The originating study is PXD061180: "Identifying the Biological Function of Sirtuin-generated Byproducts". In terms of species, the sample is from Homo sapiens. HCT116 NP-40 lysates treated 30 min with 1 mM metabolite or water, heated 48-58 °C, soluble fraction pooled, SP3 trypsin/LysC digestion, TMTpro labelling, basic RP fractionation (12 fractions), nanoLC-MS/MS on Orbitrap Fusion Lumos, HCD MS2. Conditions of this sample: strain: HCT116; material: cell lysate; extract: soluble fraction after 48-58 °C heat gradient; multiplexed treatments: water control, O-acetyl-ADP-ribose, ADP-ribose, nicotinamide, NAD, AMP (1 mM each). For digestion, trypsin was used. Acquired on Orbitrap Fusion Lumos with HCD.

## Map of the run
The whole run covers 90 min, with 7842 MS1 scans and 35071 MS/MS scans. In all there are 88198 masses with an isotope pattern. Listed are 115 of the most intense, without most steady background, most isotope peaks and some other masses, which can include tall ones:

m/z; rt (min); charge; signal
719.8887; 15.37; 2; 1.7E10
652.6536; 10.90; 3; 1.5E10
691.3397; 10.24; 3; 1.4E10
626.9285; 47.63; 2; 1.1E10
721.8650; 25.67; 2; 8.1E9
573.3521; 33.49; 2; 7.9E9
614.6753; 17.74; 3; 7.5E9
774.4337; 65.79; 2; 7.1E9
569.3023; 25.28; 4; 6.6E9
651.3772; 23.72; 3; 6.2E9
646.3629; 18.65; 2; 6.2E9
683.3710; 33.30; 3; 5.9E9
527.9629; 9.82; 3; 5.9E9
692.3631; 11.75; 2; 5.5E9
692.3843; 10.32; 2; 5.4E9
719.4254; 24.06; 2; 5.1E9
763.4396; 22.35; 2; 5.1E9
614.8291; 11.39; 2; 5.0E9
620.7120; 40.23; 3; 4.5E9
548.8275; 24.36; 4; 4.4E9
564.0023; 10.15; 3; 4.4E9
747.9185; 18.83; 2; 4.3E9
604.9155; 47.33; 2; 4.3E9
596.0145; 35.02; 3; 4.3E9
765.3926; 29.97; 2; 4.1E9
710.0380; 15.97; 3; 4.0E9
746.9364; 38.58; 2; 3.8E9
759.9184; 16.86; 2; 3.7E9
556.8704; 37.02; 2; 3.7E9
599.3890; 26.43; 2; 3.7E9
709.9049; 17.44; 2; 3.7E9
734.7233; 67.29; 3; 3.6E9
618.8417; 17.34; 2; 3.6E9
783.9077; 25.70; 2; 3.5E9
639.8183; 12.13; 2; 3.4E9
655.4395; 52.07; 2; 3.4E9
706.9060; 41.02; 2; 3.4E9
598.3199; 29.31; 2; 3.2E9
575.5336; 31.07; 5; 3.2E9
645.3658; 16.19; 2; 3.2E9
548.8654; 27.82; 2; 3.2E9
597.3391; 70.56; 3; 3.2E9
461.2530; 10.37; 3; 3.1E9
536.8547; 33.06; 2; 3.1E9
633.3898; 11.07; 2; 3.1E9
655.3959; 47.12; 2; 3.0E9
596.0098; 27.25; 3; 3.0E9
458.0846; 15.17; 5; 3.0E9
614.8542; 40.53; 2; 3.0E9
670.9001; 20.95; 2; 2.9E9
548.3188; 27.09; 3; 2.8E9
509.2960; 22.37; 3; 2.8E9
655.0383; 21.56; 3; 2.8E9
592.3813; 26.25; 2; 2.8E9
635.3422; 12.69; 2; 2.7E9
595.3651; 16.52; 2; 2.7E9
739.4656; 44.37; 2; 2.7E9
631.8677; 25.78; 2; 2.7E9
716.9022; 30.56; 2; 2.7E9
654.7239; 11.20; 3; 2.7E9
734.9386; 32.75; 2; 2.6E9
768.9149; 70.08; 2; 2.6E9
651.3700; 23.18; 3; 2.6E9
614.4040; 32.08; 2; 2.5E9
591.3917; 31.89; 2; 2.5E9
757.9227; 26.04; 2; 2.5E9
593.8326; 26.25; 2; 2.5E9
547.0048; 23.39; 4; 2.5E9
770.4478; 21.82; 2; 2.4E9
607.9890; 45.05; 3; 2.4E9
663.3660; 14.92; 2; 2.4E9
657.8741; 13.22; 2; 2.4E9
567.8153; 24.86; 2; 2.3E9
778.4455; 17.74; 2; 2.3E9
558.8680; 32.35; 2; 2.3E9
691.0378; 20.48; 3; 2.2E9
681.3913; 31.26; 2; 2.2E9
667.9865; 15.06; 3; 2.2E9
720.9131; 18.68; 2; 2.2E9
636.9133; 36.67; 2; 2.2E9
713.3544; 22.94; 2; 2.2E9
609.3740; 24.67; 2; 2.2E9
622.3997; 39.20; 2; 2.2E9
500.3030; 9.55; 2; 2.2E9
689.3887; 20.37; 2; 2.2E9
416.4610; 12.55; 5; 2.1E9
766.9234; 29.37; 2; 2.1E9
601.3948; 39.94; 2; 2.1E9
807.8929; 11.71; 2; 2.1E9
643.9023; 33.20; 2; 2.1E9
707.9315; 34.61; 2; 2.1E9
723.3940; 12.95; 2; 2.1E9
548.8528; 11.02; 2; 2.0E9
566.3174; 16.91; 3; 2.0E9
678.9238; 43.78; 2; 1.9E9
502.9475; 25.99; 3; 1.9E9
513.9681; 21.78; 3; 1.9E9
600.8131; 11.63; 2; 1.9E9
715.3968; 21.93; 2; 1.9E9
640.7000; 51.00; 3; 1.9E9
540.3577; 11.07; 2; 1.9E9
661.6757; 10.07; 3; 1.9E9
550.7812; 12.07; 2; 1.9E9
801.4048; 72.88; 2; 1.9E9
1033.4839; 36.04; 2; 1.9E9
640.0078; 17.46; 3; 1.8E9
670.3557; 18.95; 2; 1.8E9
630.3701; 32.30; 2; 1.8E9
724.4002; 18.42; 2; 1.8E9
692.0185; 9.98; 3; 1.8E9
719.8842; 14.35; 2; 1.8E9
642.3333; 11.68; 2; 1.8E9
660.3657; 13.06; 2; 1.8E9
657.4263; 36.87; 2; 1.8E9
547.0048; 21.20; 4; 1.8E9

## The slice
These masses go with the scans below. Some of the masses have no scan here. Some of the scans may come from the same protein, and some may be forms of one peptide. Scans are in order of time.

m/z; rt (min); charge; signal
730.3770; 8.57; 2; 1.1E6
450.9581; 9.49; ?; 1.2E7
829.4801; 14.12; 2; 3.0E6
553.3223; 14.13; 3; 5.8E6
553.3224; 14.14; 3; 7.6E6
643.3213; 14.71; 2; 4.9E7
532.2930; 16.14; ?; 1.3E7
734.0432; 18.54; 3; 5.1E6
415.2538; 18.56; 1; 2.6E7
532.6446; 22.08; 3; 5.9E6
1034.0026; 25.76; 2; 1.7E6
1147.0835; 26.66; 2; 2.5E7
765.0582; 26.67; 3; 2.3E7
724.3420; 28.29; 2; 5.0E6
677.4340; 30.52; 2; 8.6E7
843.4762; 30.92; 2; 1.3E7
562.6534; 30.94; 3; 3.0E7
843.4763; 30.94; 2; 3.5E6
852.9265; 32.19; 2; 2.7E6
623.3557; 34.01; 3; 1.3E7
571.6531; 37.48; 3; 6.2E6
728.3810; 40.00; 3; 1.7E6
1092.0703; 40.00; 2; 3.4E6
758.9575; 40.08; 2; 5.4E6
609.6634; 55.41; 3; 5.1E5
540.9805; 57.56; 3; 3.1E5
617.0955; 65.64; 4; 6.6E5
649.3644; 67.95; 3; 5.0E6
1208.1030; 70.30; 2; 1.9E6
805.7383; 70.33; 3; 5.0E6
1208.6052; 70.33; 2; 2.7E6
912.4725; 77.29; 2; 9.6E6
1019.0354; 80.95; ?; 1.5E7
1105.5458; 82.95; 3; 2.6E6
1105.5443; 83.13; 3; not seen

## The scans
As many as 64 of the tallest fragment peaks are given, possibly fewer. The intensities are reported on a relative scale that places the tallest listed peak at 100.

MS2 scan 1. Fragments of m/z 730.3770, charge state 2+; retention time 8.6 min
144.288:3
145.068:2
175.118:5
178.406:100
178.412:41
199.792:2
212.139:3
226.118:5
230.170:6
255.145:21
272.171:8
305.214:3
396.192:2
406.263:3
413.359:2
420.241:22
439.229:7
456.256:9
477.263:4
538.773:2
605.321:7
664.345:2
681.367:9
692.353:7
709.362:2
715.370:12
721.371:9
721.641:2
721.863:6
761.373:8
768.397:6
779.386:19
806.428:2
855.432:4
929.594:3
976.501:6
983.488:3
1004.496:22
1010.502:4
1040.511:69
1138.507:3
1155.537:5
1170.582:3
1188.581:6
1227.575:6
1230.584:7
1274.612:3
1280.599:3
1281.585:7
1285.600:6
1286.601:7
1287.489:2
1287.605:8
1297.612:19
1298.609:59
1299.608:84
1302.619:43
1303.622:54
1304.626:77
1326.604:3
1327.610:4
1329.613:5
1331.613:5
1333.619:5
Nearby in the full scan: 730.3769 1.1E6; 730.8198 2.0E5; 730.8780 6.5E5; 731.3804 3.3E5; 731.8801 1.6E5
Assignments:
1040.511	y10
1004.496	b7
420.241	b1
255.145	y2-NH3
779.386	b5
721.371	precursor-H2O++
456.256	y4
681.367	y6
761.373	b5-H2O
272.171	y2
439.229	y4-NH3
605.321	b3
692.353	b4
1188.581	b9
721.863	precursor-NH3++
768.397	y7
976.501	a7
175.118	y1
855.432	y8
477.263	b2
983.488	y9
305.214	intact tag
664.345	y6-NH3
Possible peptides:
#1 (tmtpro)-DGQSSPQPSPR (secure)
From: F-actin-uncapping protein LRRC16A (CARMIL1, Q5VZK9)

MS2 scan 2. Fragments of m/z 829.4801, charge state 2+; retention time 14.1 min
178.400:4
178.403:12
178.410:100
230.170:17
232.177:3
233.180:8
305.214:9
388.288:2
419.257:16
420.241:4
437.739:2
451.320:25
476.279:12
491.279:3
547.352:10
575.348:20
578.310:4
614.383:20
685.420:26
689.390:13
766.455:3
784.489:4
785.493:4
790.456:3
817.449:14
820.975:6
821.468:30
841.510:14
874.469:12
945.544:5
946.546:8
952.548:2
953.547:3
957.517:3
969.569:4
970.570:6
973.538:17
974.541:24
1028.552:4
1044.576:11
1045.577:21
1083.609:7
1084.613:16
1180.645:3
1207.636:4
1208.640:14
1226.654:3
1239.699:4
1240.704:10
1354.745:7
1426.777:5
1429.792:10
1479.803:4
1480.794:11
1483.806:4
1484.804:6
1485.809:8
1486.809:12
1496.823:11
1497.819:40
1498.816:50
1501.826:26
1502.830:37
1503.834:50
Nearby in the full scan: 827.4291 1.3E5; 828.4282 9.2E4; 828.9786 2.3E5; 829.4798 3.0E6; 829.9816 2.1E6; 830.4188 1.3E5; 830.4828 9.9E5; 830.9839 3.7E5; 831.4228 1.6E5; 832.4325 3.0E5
Assignments:
685.420	y3
451.320	y1
614.383	y2
575.348	b3
973.538	b7
419.257	b1
841.510	y5
817.449	b5
689.390	b4
476.279	b2
874.469	b6
1044.576	b8
547.352	a3
305.214	intact tag
1083.609	y7
945.544	a7
1239.699	y9
969.569	y6
784.489	y4
1207.636	b9
953.547	y6-NH3 isotope
952.548	y6-NH3
Possible peptides:
#1 (tmtpro)-NGVNQGVAYK(tmtpro) (secure)
From: Set1/Ash2 histone methyltransferase complex subunit ASH2 (ASH2L, Q9UBL3)

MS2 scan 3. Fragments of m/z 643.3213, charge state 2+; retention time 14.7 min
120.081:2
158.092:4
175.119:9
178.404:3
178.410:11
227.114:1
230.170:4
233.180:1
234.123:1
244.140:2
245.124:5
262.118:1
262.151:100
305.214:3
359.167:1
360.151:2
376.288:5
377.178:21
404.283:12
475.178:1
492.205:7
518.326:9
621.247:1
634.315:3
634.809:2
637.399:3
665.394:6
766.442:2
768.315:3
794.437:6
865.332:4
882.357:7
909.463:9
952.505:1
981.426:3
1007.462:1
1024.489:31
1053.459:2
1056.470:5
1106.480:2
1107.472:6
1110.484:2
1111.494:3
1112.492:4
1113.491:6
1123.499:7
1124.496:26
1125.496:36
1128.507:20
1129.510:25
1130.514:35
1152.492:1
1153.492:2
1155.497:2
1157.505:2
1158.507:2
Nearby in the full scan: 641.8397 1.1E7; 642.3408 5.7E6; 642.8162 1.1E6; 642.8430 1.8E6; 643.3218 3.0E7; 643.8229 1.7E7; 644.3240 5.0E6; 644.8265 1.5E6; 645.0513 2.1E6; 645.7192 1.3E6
Assignments:
262.151	y2
1024.489	b6
377.178	y3
404.283	b1
909.463	b5
175.119	y1
518.326	b2
882.357	y7
492.205	y4
665.394	b3
794.437	b4
245.124	y2-NH3
376.288	a1
158.092	y1-NH3
865.332	y7-NH3
305.214	intact tag
768.315	y6
637.399	a3
634.315	precursor-H2O++
120.081	Imm-F
360.151	y3-NH3
766.442	a4
244.140	y2-H2O
634.809	precursor-NH3++
1007.462	b6-NH3
262.118	NF internal
621.247	y5
475.178	y4-NH3
359.167	y3-H2O
234.123	NF-CO internal
Possible peptides:
#1 (tmtpro)-VNFEDDSR (secure)
From: Protein transport protein Sec31A (SEC31A, O94979)

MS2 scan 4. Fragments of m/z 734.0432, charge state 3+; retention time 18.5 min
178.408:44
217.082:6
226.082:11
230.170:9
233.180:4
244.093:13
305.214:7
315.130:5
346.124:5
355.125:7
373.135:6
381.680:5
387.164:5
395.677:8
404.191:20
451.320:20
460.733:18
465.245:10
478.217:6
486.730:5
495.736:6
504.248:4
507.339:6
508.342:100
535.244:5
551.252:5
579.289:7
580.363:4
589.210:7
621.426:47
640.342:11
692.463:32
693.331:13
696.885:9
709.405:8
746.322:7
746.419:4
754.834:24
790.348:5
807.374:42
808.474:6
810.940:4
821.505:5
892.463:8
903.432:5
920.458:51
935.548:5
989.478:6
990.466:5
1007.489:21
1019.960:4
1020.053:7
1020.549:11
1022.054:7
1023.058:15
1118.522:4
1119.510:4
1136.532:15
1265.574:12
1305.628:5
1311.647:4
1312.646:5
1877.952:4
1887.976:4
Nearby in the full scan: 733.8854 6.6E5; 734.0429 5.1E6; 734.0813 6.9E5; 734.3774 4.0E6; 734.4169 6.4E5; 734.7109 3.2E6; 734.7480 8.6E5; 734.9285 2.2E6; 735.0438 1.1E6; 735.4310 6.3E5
Assignments:
508.342	y2
920.458	b5
621.426	y3
807.374	b4
692.463	y4
1007.489	b6
451.320	y1
1136.532	b7
244.093	EN internal
693.331	b3
1265.574	b8
226.082	EN-H2O internal
465.245	b1
892.463	a5
305.214	intact tag
355.125	EEN-H2O internal
579.289	b2
217.082	SE internal
373.135	EEN internal
989.478	b6-H2O
821.505	y5
790.348	b4-NH3
346.124	SEE internal
990.466	b6-NH3
315.130	NEA internal
935.548	y6
903.432	b5-NH3
1118.522	b7-H2O
1119.510	b7-NH3
Possible peptides:
#1 (tmtpro)-C(cam)NNNLSEENEALGK(tmtpro) (secure)
From: Isoform 3 of Terminal nucleotidyltransferase 4B (TENT4B, Q8NDF8-3) (or a close relative)

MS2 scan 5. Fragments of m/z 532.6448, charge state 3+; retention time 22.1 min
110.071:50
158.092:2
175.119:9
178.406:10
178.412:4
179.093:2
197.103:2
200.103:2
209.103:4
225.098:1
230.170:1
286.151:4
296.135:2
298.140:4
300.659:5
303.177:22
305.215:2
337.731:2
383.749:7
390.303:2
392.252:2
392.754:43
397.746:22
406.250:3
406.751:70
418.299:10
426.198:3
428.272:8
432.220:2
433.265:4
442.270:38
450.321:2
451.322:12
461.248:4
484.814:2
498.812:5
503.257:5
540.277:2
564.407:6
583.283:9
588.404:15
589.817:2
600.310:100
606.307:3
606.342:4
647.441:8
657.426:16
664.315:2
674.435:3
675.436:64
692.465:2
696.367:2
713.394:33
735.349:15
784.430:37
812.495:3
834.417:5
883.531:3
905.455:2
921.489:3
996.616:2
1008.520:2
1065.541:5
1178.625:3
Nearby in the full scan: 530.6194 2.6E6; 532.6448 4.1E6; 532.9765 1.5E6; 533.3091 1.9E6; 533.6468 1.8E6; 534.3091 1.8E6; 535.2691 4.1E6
Assignments:
600.310	y5
406.751	b5++
675.436	b4
110.071	Imm-H
442.270	b6++
784.430	y7
713.394	y6
397.746	b5-H2O++
303.177	y2
657.426	b4-H2O
588.404	b3
418.299	b1
175.119	y1
583.283	y5-NH3
647.441	a4
498.812	b7++
1065.541	y10
503.257	y4
300.659	y5++
433.265	b6-H2O++
461.248	y8++
286.151	y2-NH3
298.140	PAE internal
209.103	HA internal
921.489	y8
1178.625	y11
812.495	b5
426.198	PAEQ internal
883.531	b6
197.103	SH-CO internal
390.303	a1
696.367	y6-NH3
432.220	y3
1008.520	y9
158.092	y1-NH3
305.215	intact tag
296.135	SHA internal
996.616	b7
589.817	y11++
225.098	SH internal
Possible peptides:
#1 (tmtpro)-LLGSHALPAEQR (secure)
From: Isoform 3 of Terminal nucleotidyltransferase 4B (TENT4B, Q8NDF8-3) (or a close relative)

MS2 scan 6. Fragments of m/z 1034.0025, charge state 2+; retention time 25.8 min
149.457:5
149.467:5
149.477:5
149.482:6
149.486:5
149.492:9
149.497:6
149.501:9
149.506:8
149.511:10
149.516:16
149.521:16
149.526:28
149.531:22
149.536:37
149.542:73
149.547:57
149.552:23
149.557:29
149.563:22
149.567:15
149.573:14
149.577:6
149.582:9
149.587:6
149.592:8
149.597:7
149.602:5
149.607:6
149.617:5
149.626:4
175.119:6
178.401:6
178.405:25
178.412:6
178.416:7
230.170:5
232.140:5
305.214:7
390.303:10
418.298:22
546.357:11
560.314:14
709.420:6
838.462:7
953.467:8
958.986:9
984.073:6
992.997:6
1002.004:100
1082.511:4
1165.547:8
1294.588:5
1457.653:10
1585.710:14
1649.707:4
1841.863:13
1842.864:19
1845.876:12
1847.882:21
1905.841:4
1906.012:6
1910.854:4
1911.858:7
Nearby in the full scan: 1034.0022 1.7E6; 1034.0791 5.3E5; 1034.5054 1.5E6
Assignments:
1002.004	precursor-CH4SO++
418.298	b1
560.314	y5
1585.710	y13-CH4SO
546.357	b2
390.303	a1
1457.653	y12-CH4SO
953.467	y8
1165.547	y10-CH4SO
838.462	b4
305.214	intact tag
709.420	b3
175.119	y1
1294.588	y11-CH4SO
1649.707	y13
1082.511	y9
Possible peptides:
#1 (tmtpro)-IQYEM(ox)EYTEGISQR (probable)
From: Mitochondrial fission factor (MFF, Q9GZY8)

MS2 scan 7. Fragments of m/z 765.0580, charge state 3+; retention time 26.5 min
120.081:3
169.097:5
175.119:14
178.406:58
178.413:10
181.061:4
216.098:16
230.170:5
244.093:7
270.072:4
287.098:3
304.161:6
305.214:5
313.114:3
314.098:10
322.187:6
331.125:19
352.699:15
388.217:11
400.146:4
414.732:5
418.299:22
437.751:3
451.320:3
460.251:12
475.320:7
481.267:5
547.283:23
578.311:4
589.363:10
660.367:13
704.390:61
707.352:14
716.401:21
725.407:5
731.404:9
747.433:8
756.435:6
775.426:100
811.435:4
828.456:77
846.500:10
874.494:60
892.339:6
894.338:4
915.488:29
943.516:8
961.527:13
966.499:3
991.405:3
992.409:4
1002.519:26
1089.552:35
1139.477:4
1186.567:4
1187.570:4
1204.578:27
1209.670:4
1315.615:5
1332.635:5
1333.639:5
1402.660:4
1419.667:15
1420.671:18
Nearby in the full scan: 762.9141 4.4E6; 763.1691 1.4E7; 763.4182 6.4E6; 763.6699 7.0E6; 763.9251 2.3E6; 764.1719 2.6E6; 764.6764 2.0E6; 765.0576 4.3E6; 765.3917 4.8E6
Assignments:
775.426	b5
828.456	y8
704.390	b4
874.494	b6
1089.552	y11
915.488	y9
1204.578	y12
1002.519	y10
547.283	y5
418.299	b1
331.125	SQD internal
1420.671	y14 isotope
216.098	SQ internal
1419.667	y14
175.119	y1
660.367	y6
961.527	b7
460.251	y4
589.363	b3
846.500	a6
731.404	y7
747.433	a5
943.516	b7-H2O
244.093	QD internal
475.320	b2
304.161	y2
414.732	y8++
169.097	PA internal
1333.639	y13 isotope
1332.635	y13
305.214	intact tag
1315.615	y13-NH3
1187.570	y12-H2O isotope
1186.567	y12-H2O
811.435	y8-NH3
313.114	SQD-H2O internal
287.098	GND internal
Possible peptides:
#1 (tmtpro)-LGNDAVSQDSSSPALSGVER (secure)
From: F-actin-uncapping protein LRRC16A (CARMIL1, Q5VZK9)

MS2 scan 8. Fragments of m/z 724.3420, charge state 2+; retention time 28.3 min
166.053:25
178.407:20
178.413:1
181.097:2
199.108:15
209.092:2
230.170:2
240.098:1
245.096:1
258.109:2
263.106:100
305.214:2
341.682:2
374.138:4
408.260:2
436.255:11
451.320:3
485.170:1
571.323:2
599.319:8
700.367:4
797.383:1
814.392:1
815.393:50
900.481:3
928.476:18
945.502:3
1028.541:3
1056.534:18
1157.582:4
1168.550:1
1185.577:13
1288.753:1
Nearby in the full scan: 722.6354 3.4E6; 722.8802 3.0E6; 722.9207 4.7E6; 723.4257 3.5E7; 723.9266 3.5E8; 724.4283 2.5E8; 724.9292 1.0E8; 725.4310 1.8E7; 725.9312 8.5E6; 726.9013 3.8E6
Assignments:
263.106	y2
815.393	b4
166.053	y1
1056.534	b6
928.476	b5
199.108	y2-CH4SO
1185.577	b7
436.255	b1
599.319	b2
700.367	b3
1157.582	a7
374.138	y3-H2O
900.481	a5
1028.541	a6
258.109	QE internal
408.260	a1
571.323	a2
305.214	intact tag
245.096	y2-H2O
797.383	b4-H2O
1168.550	b7-NH3
240.098	QE-H2O internal
Possible peptides:
#1 (tmtpro)-MYTDIQEPM(ox) (secure)
From: Ubiquilin-1 (UBQLN1, Q9UMX0) (or a close relative)

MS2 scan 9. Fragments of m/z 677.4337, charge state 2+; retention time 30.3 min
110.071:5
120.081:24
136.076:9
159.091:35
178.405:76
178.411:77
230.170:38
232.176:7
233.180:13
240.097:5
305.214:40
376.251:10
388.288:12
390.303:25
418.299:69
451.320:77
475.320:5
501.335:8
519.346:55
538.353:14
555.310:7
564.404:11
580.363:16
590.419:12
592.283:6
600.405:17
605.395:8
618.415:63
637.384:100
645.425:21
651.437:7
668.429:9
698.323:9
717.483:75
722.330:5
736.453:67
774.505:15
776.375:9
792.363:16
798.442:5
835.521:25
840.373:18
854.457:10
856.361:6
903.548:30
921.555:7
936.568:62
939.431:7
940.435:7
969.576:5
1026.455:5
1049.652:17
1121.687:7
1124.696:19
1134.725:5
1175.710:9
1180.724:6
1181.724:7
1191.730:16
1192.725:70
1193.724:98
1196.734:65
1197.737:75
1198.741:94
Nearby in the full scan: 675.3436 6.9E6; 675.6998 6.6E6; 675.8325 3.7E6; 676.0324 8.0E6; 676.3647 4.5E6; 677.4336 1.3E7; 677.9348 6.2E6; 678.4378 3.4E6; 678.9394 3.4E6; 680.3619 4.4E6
Assignments:
637.384	y3
451.320	y1
717.483	b4
418.299	b1
736.453	y4
618.415	b3
936.568	y6
519.346	b2
305.214	intact tag
903.548	b6
835.521	y5
390.303	a1
600.405	b3-H2O
580.363	y2
774.505	b5
590.419	a3
668.429	precursor-H2O++
501.335	b2-H2O
Possible peptides:
#1 (tmtpro)-LTVVGEK(tmtpro) (secure)
From: Set1/Ash2 histone methyltransferase complex subunit ASH2 (ASH2L, Q9UBL3)

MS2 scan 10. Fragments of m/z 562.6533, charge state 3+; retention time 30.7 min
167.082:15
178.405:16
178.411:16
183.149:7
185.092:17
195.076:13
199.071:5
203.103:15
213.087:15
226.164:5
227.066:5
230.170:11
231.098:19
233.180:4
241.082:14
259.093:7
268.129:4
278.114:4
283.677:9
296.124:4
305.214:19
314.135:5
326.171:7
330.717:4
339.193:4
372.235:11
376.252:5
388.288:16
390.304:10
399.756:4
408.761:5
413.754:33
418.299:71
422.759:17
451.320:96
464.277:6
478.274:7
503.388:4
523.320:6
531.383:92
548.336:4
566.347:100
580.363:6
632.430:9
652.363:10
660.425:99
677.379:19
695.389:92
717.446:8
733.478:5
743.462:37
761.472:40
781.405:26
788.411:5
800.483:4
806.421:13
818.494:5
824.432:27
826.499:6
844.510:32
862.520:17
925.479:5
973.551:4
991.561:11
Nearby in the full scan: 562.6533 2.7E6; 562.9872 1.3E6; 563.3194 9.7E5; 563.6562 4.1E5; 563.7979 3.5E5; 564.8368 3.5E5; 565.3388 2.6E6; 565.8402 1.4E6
Assignments:
566.347	y2
660.425	b3
451.320	y1
531.383	b2
695.389	y3
418.299	b1
761.472	b4
743.462	b4-H2O
844.510	b5-H2O
824.432	y4
231.098	ET internal
677.379	y3-H2O
305.214	intact tag
862.520	b5
185.092	TT-H2O internal
213.087	ET-H2O internal
203.103	TT internal
241.082	EE-H2O internal
806.421	y4-H2O
991.561	b6
390.304	a1
632.430	a3
283.677	y2++
259.093	EE internal
925.479	y5
226.164	y1++
733.478	a4
503.388	a2
973.551	b6-H2O
339.193	y3-H2O++
548.336	y2-H2O
Possible peptides:
#1 (tmtpro)-LLETTEEDK(tmtpro) (secure)
From: tRNA methyltransferase 10 homolog C (TRMT10C, Q7L0Y3)

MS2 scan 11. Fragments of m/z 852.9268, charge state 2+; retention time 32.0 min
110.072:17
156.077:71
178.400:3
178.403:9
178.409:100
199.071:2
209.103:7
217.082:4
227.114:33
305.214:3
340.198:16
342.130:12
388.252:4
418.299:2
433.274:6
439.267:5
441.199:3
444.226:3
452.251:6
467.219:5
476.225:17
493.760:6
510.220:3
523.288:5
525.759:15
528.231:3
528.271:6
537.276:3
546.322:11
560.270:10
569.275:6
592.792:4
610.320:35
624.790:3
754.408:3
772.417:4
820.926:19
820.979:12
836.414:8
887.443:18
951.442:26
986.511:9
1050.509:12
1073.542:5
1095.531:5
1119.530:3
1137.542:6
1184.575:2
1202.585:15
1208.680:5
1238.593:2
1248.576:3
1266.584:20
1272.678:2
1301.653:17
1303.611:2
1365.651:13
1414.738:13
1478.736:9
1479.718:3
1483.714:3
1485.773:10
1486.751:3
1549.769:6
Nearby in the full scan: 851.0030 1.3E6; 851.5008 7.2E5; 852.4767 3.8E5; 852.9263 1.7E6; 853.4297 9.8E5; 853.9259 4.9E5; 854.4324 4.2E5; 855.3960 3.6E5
Assignments:
156.077	y1
610.320	b3
227.114	y2
951.442	b6
1266.584	b9
820.926	precursor-CH4SO++
887.443	b6-CH4SO
1301.653	b10-CH4SO
110.072	Imm-H
340.198	y3
1202.585	b9-CH4SO
1414.738	b11-CH4SO
1365.651	b10
1050.509	b7
342.130	PED internal
546.322	b3-CH4SO
1485.773	b12-CH4SO
986.511	b7-CH4SO
1478.736	b11
836.414	b5
209.103	y2-H2O
1549.769	b12
1137.542	b8
452.251	b1
1073.542	b8-CH4SO
1095.531	y10
439.267	y4
523.288	b2
772.417	b5-CH4SO
217.082	SE internal
1119.530	b8-H2O
1248.576	b9-H2O
754.408	y7
441.199	PEDV internal
528.231	PEDVS internal
305.214	intact tag
199.071	SE-H2O internal
1238.593	a9
Possible peptides:
#1 (tmtpro)-M(ox)ASPEDVSEVLAH (secure)
From: F-actin-uncapping protein LRRC16A (CARMIL1, Q5VZK9)

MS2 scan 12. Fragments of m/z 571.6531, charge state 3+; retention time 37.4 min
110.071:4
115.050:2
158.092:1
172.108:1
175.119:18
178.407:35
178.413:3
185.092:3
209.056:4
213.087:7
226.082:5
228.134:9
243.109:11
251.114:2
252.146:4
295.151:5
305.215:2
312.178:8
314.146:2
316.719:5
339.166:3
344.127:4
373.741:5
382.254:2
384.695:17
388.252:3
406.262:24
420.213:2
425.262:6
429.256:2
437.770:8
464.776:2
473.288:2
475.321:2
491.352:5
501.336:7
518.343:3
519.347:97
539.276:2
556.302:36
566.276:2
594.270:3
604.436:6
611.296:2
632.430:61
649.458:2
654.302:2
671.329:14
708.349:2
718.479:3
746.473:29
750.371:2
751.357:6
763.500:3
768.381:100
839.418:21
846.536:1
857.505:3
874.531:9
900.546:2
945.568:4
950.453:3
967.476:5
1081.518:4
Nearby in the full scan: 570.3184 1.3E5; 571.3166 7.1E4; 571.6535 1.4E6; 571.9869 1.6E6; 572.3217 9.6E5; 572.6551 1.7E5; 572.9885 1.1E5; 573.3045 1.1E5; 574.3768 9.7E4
Assignments:
768.381	y6
519.347	b2
632.430	b3
556.302	y4
746.473	b4
406.262	b1
839.418	y7
175.119	y1
384.695	y6++
671.329	y5
243.109	NQ internal
228.134	LN internal
874.531	b5
312.178	y2
501.336	b2-H2O
213.087	PD internal
425.262	y3
604.436	a3
751.357	y6-NH3
491.352	a2
295.151	y2-NH3
967.476	y8
110.071	Imm-H
945.568	b6
344.127	PDM internal
1081.518	y9
950.453	y8-NH3
718.479	a4
594.270	PDMLH internal
857.505	b5-NH3
185.092	PD-CO internal
750.371	y6-H2O
539.276	y4-NH3
314.146	NQA internal
305.215	intact tag
420.213	y7++
654.302	y5-NH3
158.092	y1-NH3
846.536	a5
Possible peptides:
#1 (tmtpro)-TLLNQAPDMLHR (secure)
From: Ras GTPase-activating protein-binding protein 1 (G3BP1, Q13283)

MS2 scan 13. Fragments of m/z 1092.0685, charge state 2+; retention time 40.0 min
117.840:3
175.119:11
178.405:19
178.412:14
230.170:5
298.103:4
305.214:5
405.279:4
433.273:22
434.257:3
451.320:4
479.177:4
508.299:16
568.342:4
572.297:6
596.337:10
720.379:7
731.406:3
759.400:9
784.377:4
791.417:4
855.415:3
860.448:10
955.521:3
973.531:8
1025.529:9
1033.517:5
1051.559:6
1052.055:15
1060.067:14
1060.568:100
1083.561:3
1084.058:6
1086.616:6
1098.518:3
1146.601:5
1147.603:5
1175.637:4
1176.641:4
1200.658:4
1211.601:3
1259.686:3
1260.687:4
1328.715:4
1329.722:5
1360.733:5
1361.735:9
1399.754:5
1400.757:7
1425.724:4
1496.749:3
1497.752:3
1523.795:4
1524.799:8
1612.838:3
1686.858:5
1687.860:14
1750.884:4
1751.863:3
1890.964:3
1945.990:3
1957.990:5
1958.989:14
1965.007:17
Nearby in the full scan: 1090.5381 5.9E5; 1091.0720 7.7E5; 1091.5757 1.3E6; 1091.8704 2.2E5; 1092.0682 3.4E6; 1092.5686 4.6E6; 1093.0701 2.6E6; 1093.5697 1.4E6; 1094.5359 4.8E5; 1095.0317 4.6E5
Assignments:
433.273	b1
508.299	y4-CH4SO
1060.067	precursor-CH4SO++
175.119	y1
596.337	b2
860.448	b4
759.400	b3
973.531	b5
720.379	y6-CH4SO
1400.757	b9 isotope
1086.616	b6
1084.058	precursor-NH3++ isotope
572.297	y4
1147.603	y10-CH4SO isotope
1033.517	y9-CH4SO
305.214	intact tag
1146.601	y10-CH4SO
1329.722	b8 isotope
1686.858	y14-CH4SO
1360.733	y12-CH4SO
1399.754	b9
405.279	a1
1260.687	y11-CH4SO isotope
1523.795	y13-CH4SO
568.342	a2
1200.658	b7
1328.715	b8
784.377	y6
791.417	y7-CH4SO
1083.561	precursor-NH3++
731.406	a3
1259.686	y11-CH4SO
855.415	y7
955.521	b5-H2O
Possible peptides:
#1 (tmtpro)-QYYTLLNQAPDM(ox)LHR (secure)
From: Ras GTPase-activating protein-binding protein 1 (G3BP1, Q13283)

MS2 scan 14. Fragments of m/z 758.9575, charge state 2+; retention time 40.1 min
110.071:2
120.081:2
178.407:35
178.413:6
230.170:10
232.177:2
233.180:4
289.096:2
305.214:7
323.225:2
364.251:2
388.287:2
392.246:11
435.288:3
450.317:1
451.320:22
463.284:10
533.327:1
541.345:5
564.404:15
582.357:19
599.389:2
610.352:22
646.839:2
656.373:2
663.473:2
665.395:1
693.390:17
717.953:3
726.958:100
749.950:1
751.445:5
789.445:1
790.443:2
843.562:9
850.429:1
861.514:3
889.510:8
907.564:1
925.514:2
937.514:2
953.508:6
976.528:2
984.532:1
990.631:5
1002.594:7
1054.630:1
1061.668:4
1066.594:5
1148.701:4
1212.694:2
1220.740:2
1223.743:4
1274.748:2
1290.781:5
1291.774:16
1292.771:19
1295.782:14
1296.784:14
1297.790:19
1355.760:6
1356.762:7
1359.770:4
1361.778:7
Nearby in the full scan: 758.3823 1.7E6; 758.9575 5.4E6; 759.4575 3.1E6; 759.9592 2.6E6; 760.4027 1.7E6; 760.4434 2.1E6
Assignments:
726.958	precursor-CH4SO++
610.352	b3
451.320	y1
582.357	a3
693.390	b4-CH4SO
564.404	y2
392.246	b1
463.284	b2
843.562	y5-CH4SO
889.510	b6-CH4SO
1002.594	b7-CH4SO
305.214	intact tag
953.508	b6
990.631	y6-CH4SO
1066.594	b7
1061.668	y7-CH4SO
435.288	a2
364.251	a1
925.514	a6
663.473	y3
790.443	b5-CH4SO
120.081	Imm-F
749.950	precursor-H2O++
907.564	y5
1054.630	y6
Possible peptides:
#1 (tmtpro)-SAFM(ox)PVLK(tmtpro) (secure)
From: Protein transport protein Sec31A (SEC31A, O94979)

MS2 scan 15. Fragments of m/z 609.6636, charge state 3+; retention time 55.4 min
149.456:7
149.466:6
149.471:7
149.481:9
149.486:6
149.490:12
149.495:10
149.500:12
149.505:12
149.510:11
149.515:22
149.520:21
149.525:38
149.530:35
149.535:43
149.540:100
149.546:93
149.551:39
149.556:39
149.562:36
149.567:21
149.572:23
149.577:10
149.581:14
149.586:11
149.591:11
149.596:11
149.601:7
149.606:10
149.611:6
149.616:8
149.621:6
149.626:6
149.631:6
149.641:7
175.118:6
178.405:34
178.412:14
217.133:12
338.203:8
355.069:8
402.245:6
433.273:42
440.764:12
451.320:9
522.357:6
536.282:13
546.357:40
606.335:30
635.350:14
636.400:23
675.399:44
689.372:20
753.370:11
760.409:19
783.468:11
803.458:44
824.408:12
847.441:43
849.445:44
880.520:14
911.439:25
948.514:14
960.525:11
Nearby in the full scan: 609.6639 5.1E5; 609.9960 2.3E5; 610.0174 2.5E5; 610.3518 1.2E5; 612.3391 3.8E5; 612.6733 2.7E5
Assignments:
803.458	b4
675.399	b3
847.441	y8-CH4SO
433.273	b1
546.357	b2
606.335	y5
911.439	y8
689.372	y6-CH4SO
760.409	y7-CH4SO
824.408	y7
960.525	y9-CH4SO
753.370	y6
175.118	y1
402.245	y3
Possible peptides:
#1 (tmtpro)-QLEQLSAM(ox)GFLNR (secure)
From: Ubiquilin-1 (UBQLN1, Q9UMX0)

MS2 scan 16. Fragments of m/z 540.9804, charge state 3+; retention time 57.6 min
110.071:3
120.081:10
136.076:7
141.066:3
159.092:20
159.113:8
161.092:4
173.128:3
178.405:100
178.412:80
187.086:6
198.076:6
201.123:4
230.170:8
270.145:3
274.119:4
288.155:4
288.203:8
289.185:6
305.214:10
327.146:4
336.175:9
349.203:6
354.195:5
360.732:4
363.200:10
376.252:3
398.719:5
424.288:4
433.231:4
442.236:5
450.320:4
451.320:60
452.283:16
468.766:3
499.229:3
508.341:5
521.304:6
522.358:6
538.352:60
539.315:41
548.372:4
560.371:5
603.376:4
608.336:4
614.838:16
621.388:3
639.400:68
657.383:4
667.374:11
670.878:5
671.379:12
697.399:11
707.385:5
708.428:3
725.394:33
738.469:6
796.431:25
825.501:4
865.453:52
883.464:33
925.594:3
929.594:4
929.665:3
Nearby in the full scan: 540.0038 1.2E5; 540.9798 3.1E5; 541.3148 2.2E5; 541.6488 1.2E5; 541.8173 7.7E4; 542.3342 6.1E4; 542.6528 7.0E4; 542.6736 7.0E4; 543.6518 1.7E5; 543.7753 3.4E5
Assignments:
639.400	y3
538.352	y2
451.320	y1
865.453	b5-H2O
539.315	b2
883.464	b5
725.394	b3
796.431	b4
159.092	Imm-W
452.283	b1
697.399	a3
305.214	intact tag
120.081	Imm-F
738.469	y4
521.304	b2-H2O
707.385	b3-H2O
201.123	VT internal
825.501	y5
424.288	a1
274.119	SW internal
360.732	y4-H2O++
288.155	SVT internal
270.145	SVT-H2O internal
621.388	y3-H2O
173.128	VT-CO internal
Possible peptides:
#1 (tmtpro)-FSWASVTSK(tmtpro) (secure)
From: Ras GTPase-activating protein-binding protein 1 (G3BP1, Q13283) (or a close relative)

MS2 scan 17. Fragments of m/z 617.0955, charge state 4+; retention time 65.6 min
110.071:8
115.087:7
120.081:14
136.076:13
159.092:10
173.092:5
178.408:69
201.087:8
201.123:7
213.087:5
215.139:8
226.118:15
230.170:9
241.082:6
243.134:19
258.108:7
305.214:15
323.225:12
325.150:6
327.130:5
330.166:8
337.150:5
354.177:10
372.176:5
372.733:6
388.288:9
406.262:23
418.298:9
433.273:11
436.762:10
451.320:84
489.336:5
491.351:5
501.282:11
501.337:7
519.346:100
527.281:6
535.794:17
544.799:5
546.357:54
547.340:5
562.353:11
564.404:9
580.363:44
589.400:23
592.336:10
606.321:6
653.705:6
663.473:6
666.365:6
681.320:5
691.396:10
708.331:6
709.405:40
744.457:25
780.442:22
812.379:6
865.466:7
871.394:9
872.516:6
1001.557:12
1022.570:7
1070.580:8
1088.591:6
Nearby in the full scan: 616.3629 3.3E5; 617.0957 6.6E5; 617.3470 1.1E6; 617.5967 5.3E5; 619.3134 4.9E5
Assignments:
519.346	b2
451.320	y1
580.363	y2
709.405	y3
744.457	b4
406.262	b1
780.442	y4
243.134	LE internal
226.118	PQ internal
305.214	intact tag
1001.557	b6
562.353	y2-H2O
354.177	PQQ internal
691.396	y3-H2O
201.087	AE internal
215.139	LE-CO internal
330.166	ESL internal
1070.580	b7-H2O
501.337	b2-H2O
201.123	SL internal
1022.570	y6
258.108	QE internal
872.516	b5
1088.591	b7
491.351	a2
372.176	EIE internal
173.092	AE-CO internal
Possible peptides:
#1 (tmtpro)-TLPQQESLEIELAEEK(tmtpro) (secure)
From: F-actin-uncapping protein LRRC16A (CARMIL1, Q5VZK9)

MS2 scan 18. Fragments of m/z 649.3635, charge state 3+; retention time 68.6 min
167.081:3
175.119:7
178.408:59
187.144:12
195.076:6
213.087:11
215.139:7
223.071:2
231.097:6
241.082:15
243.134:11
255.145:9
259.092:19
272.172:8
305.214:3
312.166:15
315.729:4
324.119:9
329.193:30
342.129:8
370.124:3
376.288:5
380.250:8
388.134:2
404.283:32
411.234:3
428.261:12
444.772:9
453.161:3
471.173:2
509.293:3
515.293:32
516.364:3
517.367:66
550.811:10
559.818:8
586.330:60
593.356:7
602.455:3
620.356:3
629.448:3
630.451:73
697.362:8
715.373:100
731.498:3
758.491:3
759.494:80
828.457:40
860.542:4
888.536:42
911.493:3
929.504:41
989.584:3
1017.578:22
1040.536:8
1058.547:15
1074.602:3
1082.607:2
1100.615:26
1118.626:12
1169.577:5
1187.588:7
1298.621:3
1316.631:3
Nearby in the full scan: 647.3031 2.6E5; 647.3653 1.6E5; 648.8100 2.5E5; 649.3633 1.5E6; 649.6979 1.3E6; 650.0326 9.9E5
Assignments:
715.373	y7
759.494	b4
630.451	b3
517.367	b2
586.330	y6
888.536	b5
929.504	y9
828.457	y8
515.293	y5
404.283	b1
329.193	y3
1100.615	b7-H2O
1017.578	b6
259.092	EE internal
1058.547	y10
241.082	EE-H2O internal
312.166	y3-NH3
428.261	y4
1118.626	b7
187.144	TL-CO internal
213.087	ET-H2O internal
243.134	LE internal
255.145	y2-NH3
272.172	y2
697.362	y7-H2O
1040.536	y10-H2O
175.119	y1
1187.588	y11
215.139	TL internal
231.097	ET internal
376.288	a1
1169.577	y11-H2O
860.542	a5
911.493	y9-H2O
731.498	a4
602.455	a3
370.124	EEE-H2O internal
989.584	a6
305.214	intact tag
1298.621	y12-H2O
1316.631	y12
411.234	y4-NH3
388.134	EEE internal
Possible peptides:
#1 (tmtpro)-VLLEEETLEASVGPR (secure)
From: Torsin-1A-interacting protein 2 (TOR1AIP2, Q8NFQ8)

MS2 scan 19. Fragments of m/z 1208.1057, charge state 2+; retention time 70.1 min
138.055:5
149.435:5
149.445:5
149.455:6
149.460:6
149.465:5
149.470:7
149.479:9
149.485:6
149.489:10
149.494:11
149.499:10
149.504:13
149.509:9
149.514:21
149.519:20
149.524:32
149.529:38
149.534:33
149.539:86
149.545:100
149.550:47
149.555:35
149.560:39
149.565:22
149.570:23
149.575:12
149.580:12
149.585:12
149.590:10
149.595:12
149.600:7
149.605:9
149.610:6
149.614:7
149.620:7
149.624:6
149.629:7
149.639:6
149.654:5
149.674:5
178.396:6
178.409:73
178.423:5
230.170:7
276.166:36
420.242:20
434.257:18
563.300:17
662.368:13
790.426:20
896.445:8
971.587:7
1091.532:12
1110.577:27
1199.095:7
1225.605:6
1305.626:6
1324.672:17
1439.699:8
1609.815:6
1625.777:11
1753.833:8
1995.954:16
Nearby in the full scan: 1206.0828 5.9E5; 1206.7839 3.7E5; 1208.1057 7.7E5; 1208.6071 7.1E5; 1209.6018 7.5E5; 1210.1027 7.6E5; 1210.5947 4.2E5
Assignments:
276.166	y2
1110.577	y9
790.426	b4
434.257	b1
1324.672	y11
563.300	b2
662.368	b3
1091.532	b6
1625.777	y13
1753.833	y14
1439.699	y12
896.445	y7
1199.095	precursor-H2O++
1305.626	b8
1225.605	y10
Possible peptides:
#1 (tmtpro)-EEVQWDVDTIYLTQDTR (secure)
From: F-actin-uncapping protein LRRC16A (CARMIL1, Q5VZK9)

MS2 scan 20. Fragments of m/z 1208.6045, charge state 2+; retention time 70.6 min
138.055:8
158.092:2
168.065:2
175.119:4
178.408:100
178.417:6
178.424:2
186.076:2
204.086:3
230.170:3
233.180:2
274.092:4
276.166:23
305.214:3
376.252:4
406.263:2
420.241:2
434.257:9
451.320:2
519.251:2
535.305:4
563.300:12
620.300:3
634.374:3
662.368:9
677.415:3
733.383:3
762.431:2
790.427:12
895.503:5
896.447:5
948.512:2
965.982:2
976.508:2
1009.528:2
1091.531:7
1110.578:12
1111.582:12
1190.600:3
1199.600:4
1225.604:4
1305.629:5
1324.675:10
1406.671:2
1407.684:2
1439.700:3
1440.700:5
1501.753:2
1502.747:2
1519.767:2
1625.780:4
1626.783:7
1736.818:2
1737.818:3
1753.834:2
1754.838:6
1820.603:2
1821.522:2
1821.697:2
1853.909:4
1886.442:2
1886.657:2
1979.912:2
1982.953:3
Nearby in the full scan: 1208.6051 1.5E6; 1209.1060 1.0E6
Assignments:
276.166	y2
563.300	b2
1111.582	y9 isotope
790.427	b4
1110.578	y9
1324.675	y11
662.368	b3
434.257	b1
1626.783	y13 isotope
1091.531	b6
1754.838	y14 isotope
896.447	y7
1305.629	b8
1440.700	y12 isotope
175.119	y1
1225.604	y10
1199.600	precursor-NH3++
1625.780	y13
535.305	a2
1439.700	y12
634.374	a3
305.214	intact tag
733.383	y6
1190.600	b7
620.300	y5
1737.818	y14-NH3 isotope
1736.818	y14-NH3
1753.834	y14
976.508	b5
1009.528	y8
406.263	a1
1407.684	b9 isotope
762.431	a4
948.512	a5
1502.747	b10-H2O isotope
519.251	y4
1519.767	b10
1501.753	b10-H2O
1406.671	b9
158.092	y1-NH3
Possible peptides:
#1 (tmtpro)-EEVQWDVDTIYLTQDTR as its M+1 isotope (secure)
From: F-actin-uncapping protein LRRC16A (CARMIL1, Q5VZK9)

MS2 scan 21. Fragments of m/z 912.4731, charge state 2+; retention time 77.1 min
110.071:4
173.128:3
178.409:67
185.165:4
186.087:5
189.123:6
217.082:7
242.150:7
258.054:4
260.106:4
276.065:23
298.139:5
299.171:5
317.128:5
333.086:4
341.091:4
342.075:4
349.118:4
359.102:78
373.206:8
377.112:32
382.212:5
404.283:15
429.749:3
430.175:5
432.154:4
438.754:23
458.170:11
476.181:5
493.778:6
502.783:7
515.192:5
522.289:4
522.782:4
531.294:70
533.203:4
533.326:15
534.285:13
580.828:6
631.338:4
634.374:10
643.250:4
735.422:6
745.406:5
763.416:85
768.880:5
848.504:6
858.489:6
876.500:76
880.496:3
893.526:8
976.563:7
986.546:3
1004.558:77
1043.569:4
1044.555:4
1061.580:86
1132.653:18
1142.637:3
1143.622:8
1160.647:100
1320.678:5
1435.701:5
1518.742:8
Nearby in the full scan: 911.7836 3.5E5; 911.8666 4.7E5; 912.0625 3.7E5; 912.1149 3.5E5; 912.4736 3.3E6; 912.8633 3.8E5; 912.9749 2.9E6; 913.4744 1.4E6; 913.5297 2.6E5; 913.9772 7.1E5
Assignments: nothing assigned
Possible peptides: unassigned

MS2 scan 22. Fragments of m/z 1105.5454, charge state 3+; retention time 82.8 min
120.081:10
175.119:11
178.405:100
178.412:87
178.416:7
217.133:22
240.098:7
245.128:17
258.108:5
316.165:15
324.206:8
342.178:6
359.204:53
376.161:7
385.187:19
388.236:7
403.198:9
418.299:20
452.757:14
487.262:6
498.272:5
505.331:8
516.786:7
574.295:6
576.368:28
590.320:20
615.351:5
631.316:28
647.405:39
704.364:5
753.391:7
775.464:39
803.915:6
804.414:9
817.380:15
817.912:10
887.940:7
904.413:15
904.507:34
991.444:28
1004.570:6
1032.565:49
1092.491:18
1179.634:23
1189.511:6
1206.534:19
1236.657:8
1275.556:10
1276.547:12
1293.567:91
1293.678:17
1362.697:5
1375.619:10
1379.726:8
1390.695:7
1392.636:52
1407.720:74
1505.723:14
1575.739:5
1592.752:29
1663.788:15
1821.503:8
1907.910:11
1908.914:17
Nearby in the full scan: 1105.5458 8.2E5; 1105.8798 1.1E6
Assignments:
1293.567	y13
1407.720	b11
359.204	y3
1392.636	y14
1032.565	b7
647.405	b4
775.464	b5
904.507	b6
1592.752	y16
991.444	y10
576.368	b3
631.316	y6
1179.634	b8
217.133	PF-CO internal
418.299	b1
1206.534	y12
1092.491	y11
245.128	PF internal
1908.914	y19 isotope
1293.678	b10
1663.788	y17
316.165	y6++
817.380	y8
904.413	y9
1505.723	y15
1276.547	y13-NH3
175.119	y1
1907.910	y19
120.081	Imm-F
1275.556	y13-H2O
1375.619	y14-NH3
403.198	PFAS internal
1236.657	b9
1379.726	a11
505.331	b2
376.161	FGGN internal
240.098	QE-H2O internal
1390.695	b11-NH3
487.262	y4
1004.570	a7
1189.511	y12-NH3
342.178	y3-NH3
574.295	y5
258.108	QE internal
1575.739	y16-NH3
615.351	PFASLV internal
Possible peptides:
#1 (tmtpro)-LSAAQEQFGGNPFASLVSNTSSGEGSQPSR (secure)
From: Ubiquilin-1 (UBQLN1, Q9UMX0)

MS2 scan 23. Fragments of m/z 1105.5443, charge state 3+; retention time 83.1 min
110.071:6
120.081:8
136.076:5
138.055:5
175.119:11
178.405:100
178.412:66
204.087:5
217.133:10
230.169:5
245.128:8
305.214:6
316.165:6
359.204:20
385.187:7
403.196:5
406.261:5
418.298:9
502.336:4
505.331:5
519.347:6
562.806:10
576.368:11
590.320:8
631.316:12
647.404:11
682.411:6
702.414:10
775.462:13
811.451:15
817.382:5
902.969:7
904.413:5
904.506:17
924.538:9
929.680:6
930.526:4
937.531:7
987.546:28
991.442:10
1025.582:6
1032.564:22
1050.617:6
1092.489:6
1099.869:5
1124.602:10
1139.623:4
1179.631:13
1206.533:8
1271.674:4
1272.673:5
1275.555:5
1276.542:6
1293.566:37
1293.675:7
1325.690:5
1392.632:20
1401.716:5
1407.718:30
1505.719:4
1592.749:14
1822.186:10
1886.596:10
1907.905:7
The same precursor as scan 22 and at about the same time. Shared peaks include that scan's y10, y11, y12, y13, y14, y15, y16 and y19.
Assignments:
1293.566	y13
1407.718	b11
1032.564	b7
359.204	y3
1392.632	y14
904.506	b6
1592.749	y16
775.462	b5
1179.631	b8
631.316	y6
647.404	b4
175.119	y1
576.368	b3
991.442	y10
217.133	PF-CO internal
418.298	b1
245.128	PF internal
1206.533	y12
120.081	Imm-F
1907.905	y19
1293.675	b10
316.165	y6++
1092.489	y11
1276.542	y13-NH3
305.214	intact tag
403.196	PFAS internal
904.413	y9
1099.869	precursor-NH3+++
817.382	y8
505.331	b2
1275.555	y13-H2O
1505.719	y15
Possible peptides:
#1 (tmtpro)-LSAAQEQFGGNPFASLVSNTSSGEGSQPSR (secure)
From: Ubiquilin-1 (UBQLN1, Q9UMX0)

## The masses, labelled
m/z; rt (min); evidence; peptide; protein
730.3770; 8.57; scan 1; (tmtpro)-DGQSSPQPSPR; CARMIL1
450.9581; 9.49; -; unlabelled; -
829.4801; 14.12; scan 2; (tmtpro)-NGVNQGVAYK(tmtpro); ASH2L
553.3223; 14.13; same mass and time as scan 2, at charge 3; (tmtpro)-NGVNQGVAYK(tmtpro); ASH2L
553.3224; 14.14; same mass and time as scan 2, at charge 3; (tmtpro)-NGVNQGVAYK(tmtpro); ASH2L
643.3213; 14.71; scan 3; (tmtpro)-VNFEDDSR; SEC31A
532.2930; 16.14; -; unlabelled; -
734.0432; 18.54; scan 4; (tmtpro)-C(cam)NNNLSEENEALGK(tmtpro); TENT4B (or a close relative)
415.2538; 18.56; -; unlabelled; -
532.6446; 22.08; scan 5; (tmtpro)-LLGSHALPAEQR; TENT4B (or a close relative)
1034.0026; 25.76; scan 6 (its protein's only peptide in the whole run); (tmtpro)-IQYEM(ox)EYTEGISQR; MFF (rests on one peptide)
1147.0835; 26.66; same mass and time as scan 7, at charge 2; (tmtpro)-LGNDAVSQDSSSPALSGVER; CARMIL1
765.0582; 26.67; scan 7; (tmtpro)-LGNDAVSQDSSSPALSGVER; CARMIL1
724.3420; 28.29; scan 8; (tmtpro)-MYTDIQEPM(ox); UBQLN1 (or a close relative)
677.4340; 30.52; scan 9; (tmtpro)-LTVVGEK(tmtpro); ASH2L
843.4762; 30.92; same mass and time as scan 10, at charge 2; (tmtpro)-LLETTEEDK(tmtpro); TRMT10C
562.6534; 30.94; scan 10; (tmtpro)-LLETTEEDK(tmtpro); TRMT10C
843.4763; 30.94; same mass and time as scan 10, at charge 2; (tmtpro)-LLETTEEDK(tmtpro); TRMT10C
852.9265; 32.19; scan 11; (tmtpro)-M(ox)ASPEDVSEVLAH; CARMIL1
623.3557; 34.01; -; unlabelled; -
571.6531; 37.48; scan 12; (tmtpro)-TLLNQAPDMLHR; G3BP1
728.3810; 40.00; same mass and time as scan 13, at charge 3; (tmtpro)-QYYTLLNQAPDM(ox)LHR; G3BP1
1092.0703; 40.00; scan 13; (tmtpro)-QYYTLLNQAPDM(ox)LHR; G3BP1
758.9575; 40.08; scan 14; (tmtpro)-SAFM(ox)PVLK(tmtpro); SEC31A
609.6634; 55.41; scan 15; (tmtpro)-QLEQLSAM(ox)GFLNR; UBQLN1
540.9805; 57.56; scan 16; (tmtpro)-FSWASVTSK(tmtpro); G3BP1 (or a close relative)
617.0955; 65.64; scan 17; (tmtpro)-TLPQQESLEIELAEEK(tmtpro); CARMIL1
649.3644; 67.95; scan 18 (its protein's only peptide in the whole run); (tmtpro)-VLLEEETLEASVGPR; TOR1AIP2 (rests on one peptide)
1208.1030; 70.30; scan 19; (tmtpro)-EEVQWDVDTIYLTQDTR; CARMIL1
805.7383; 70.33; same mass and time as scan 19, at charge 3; (tmtpro)-EEVQWDVDTIYLTQDTR; CARMIL1
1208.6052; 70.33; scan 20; (tmtpro)-EEVQWDVDTIYLTQDTR as its M+1 isotope; CARMIL1
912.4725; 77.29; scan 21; unlabelled; -
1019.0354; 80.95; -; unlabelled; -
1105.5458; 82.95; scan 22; (tmtpro)-LSAAQEQFGGNPFASLVSNTSSGEGSQPSR; UBQLN1
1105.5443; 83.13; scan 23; (tmtpro)-LSAAQEQFGGNPFASLVSNTSSGEGSQPSR; UBQLN1

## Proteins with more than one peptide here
- Scans 1, 7, 11, 17, 19 and 20: 5 peptides of F-actin-uncapping protein LRRC16A (CARMIL1, Q5VZK9). These scans cover residues 97-109, 176-192, 874-889, 1186-1205 and 1311-1321 of its 1371 residues.
- Scans 2 and 9: 2 peptides of Set1/Ash2 histone methyltransferase complex subunit ASH2 (ASH2L, Q9UBL3). These scans cover residues 399-405 and 546-555 of its 628 residues.
- Scans 3 and 14: 2 peptides of Protein transport protein Sec31A (SEC31A, O94979). These scans cover residues 479-486 and 1202-1209 of its 1220 residues.
- Scans 4 and 5: 2 peptides of Isoform 3 of Terminal nucleotidyltransferase 4B (TENT4B, Q8NDF8-3). These scans cover residues 8-19 and 459-472 of its 585 residues. Each could also come from a close relative.
- Scans 8, 15, 22 and 23: 3 peptides of Ubiquilin-1 (UBQLN1, Q9UMX0). These scans cover residues 275-313 and 550-562 of its 589 residues. 1 of the peptides could also come from a close relative.
- Scans 12, 13 and 16: 3 peptides of Ras GTPase-activating protein-binding protein 1 (G3BP1, Q13283). These scans cover residues 18-32 and 249-257 of its 466 residues. 1 of the peptides could also come from a close relative.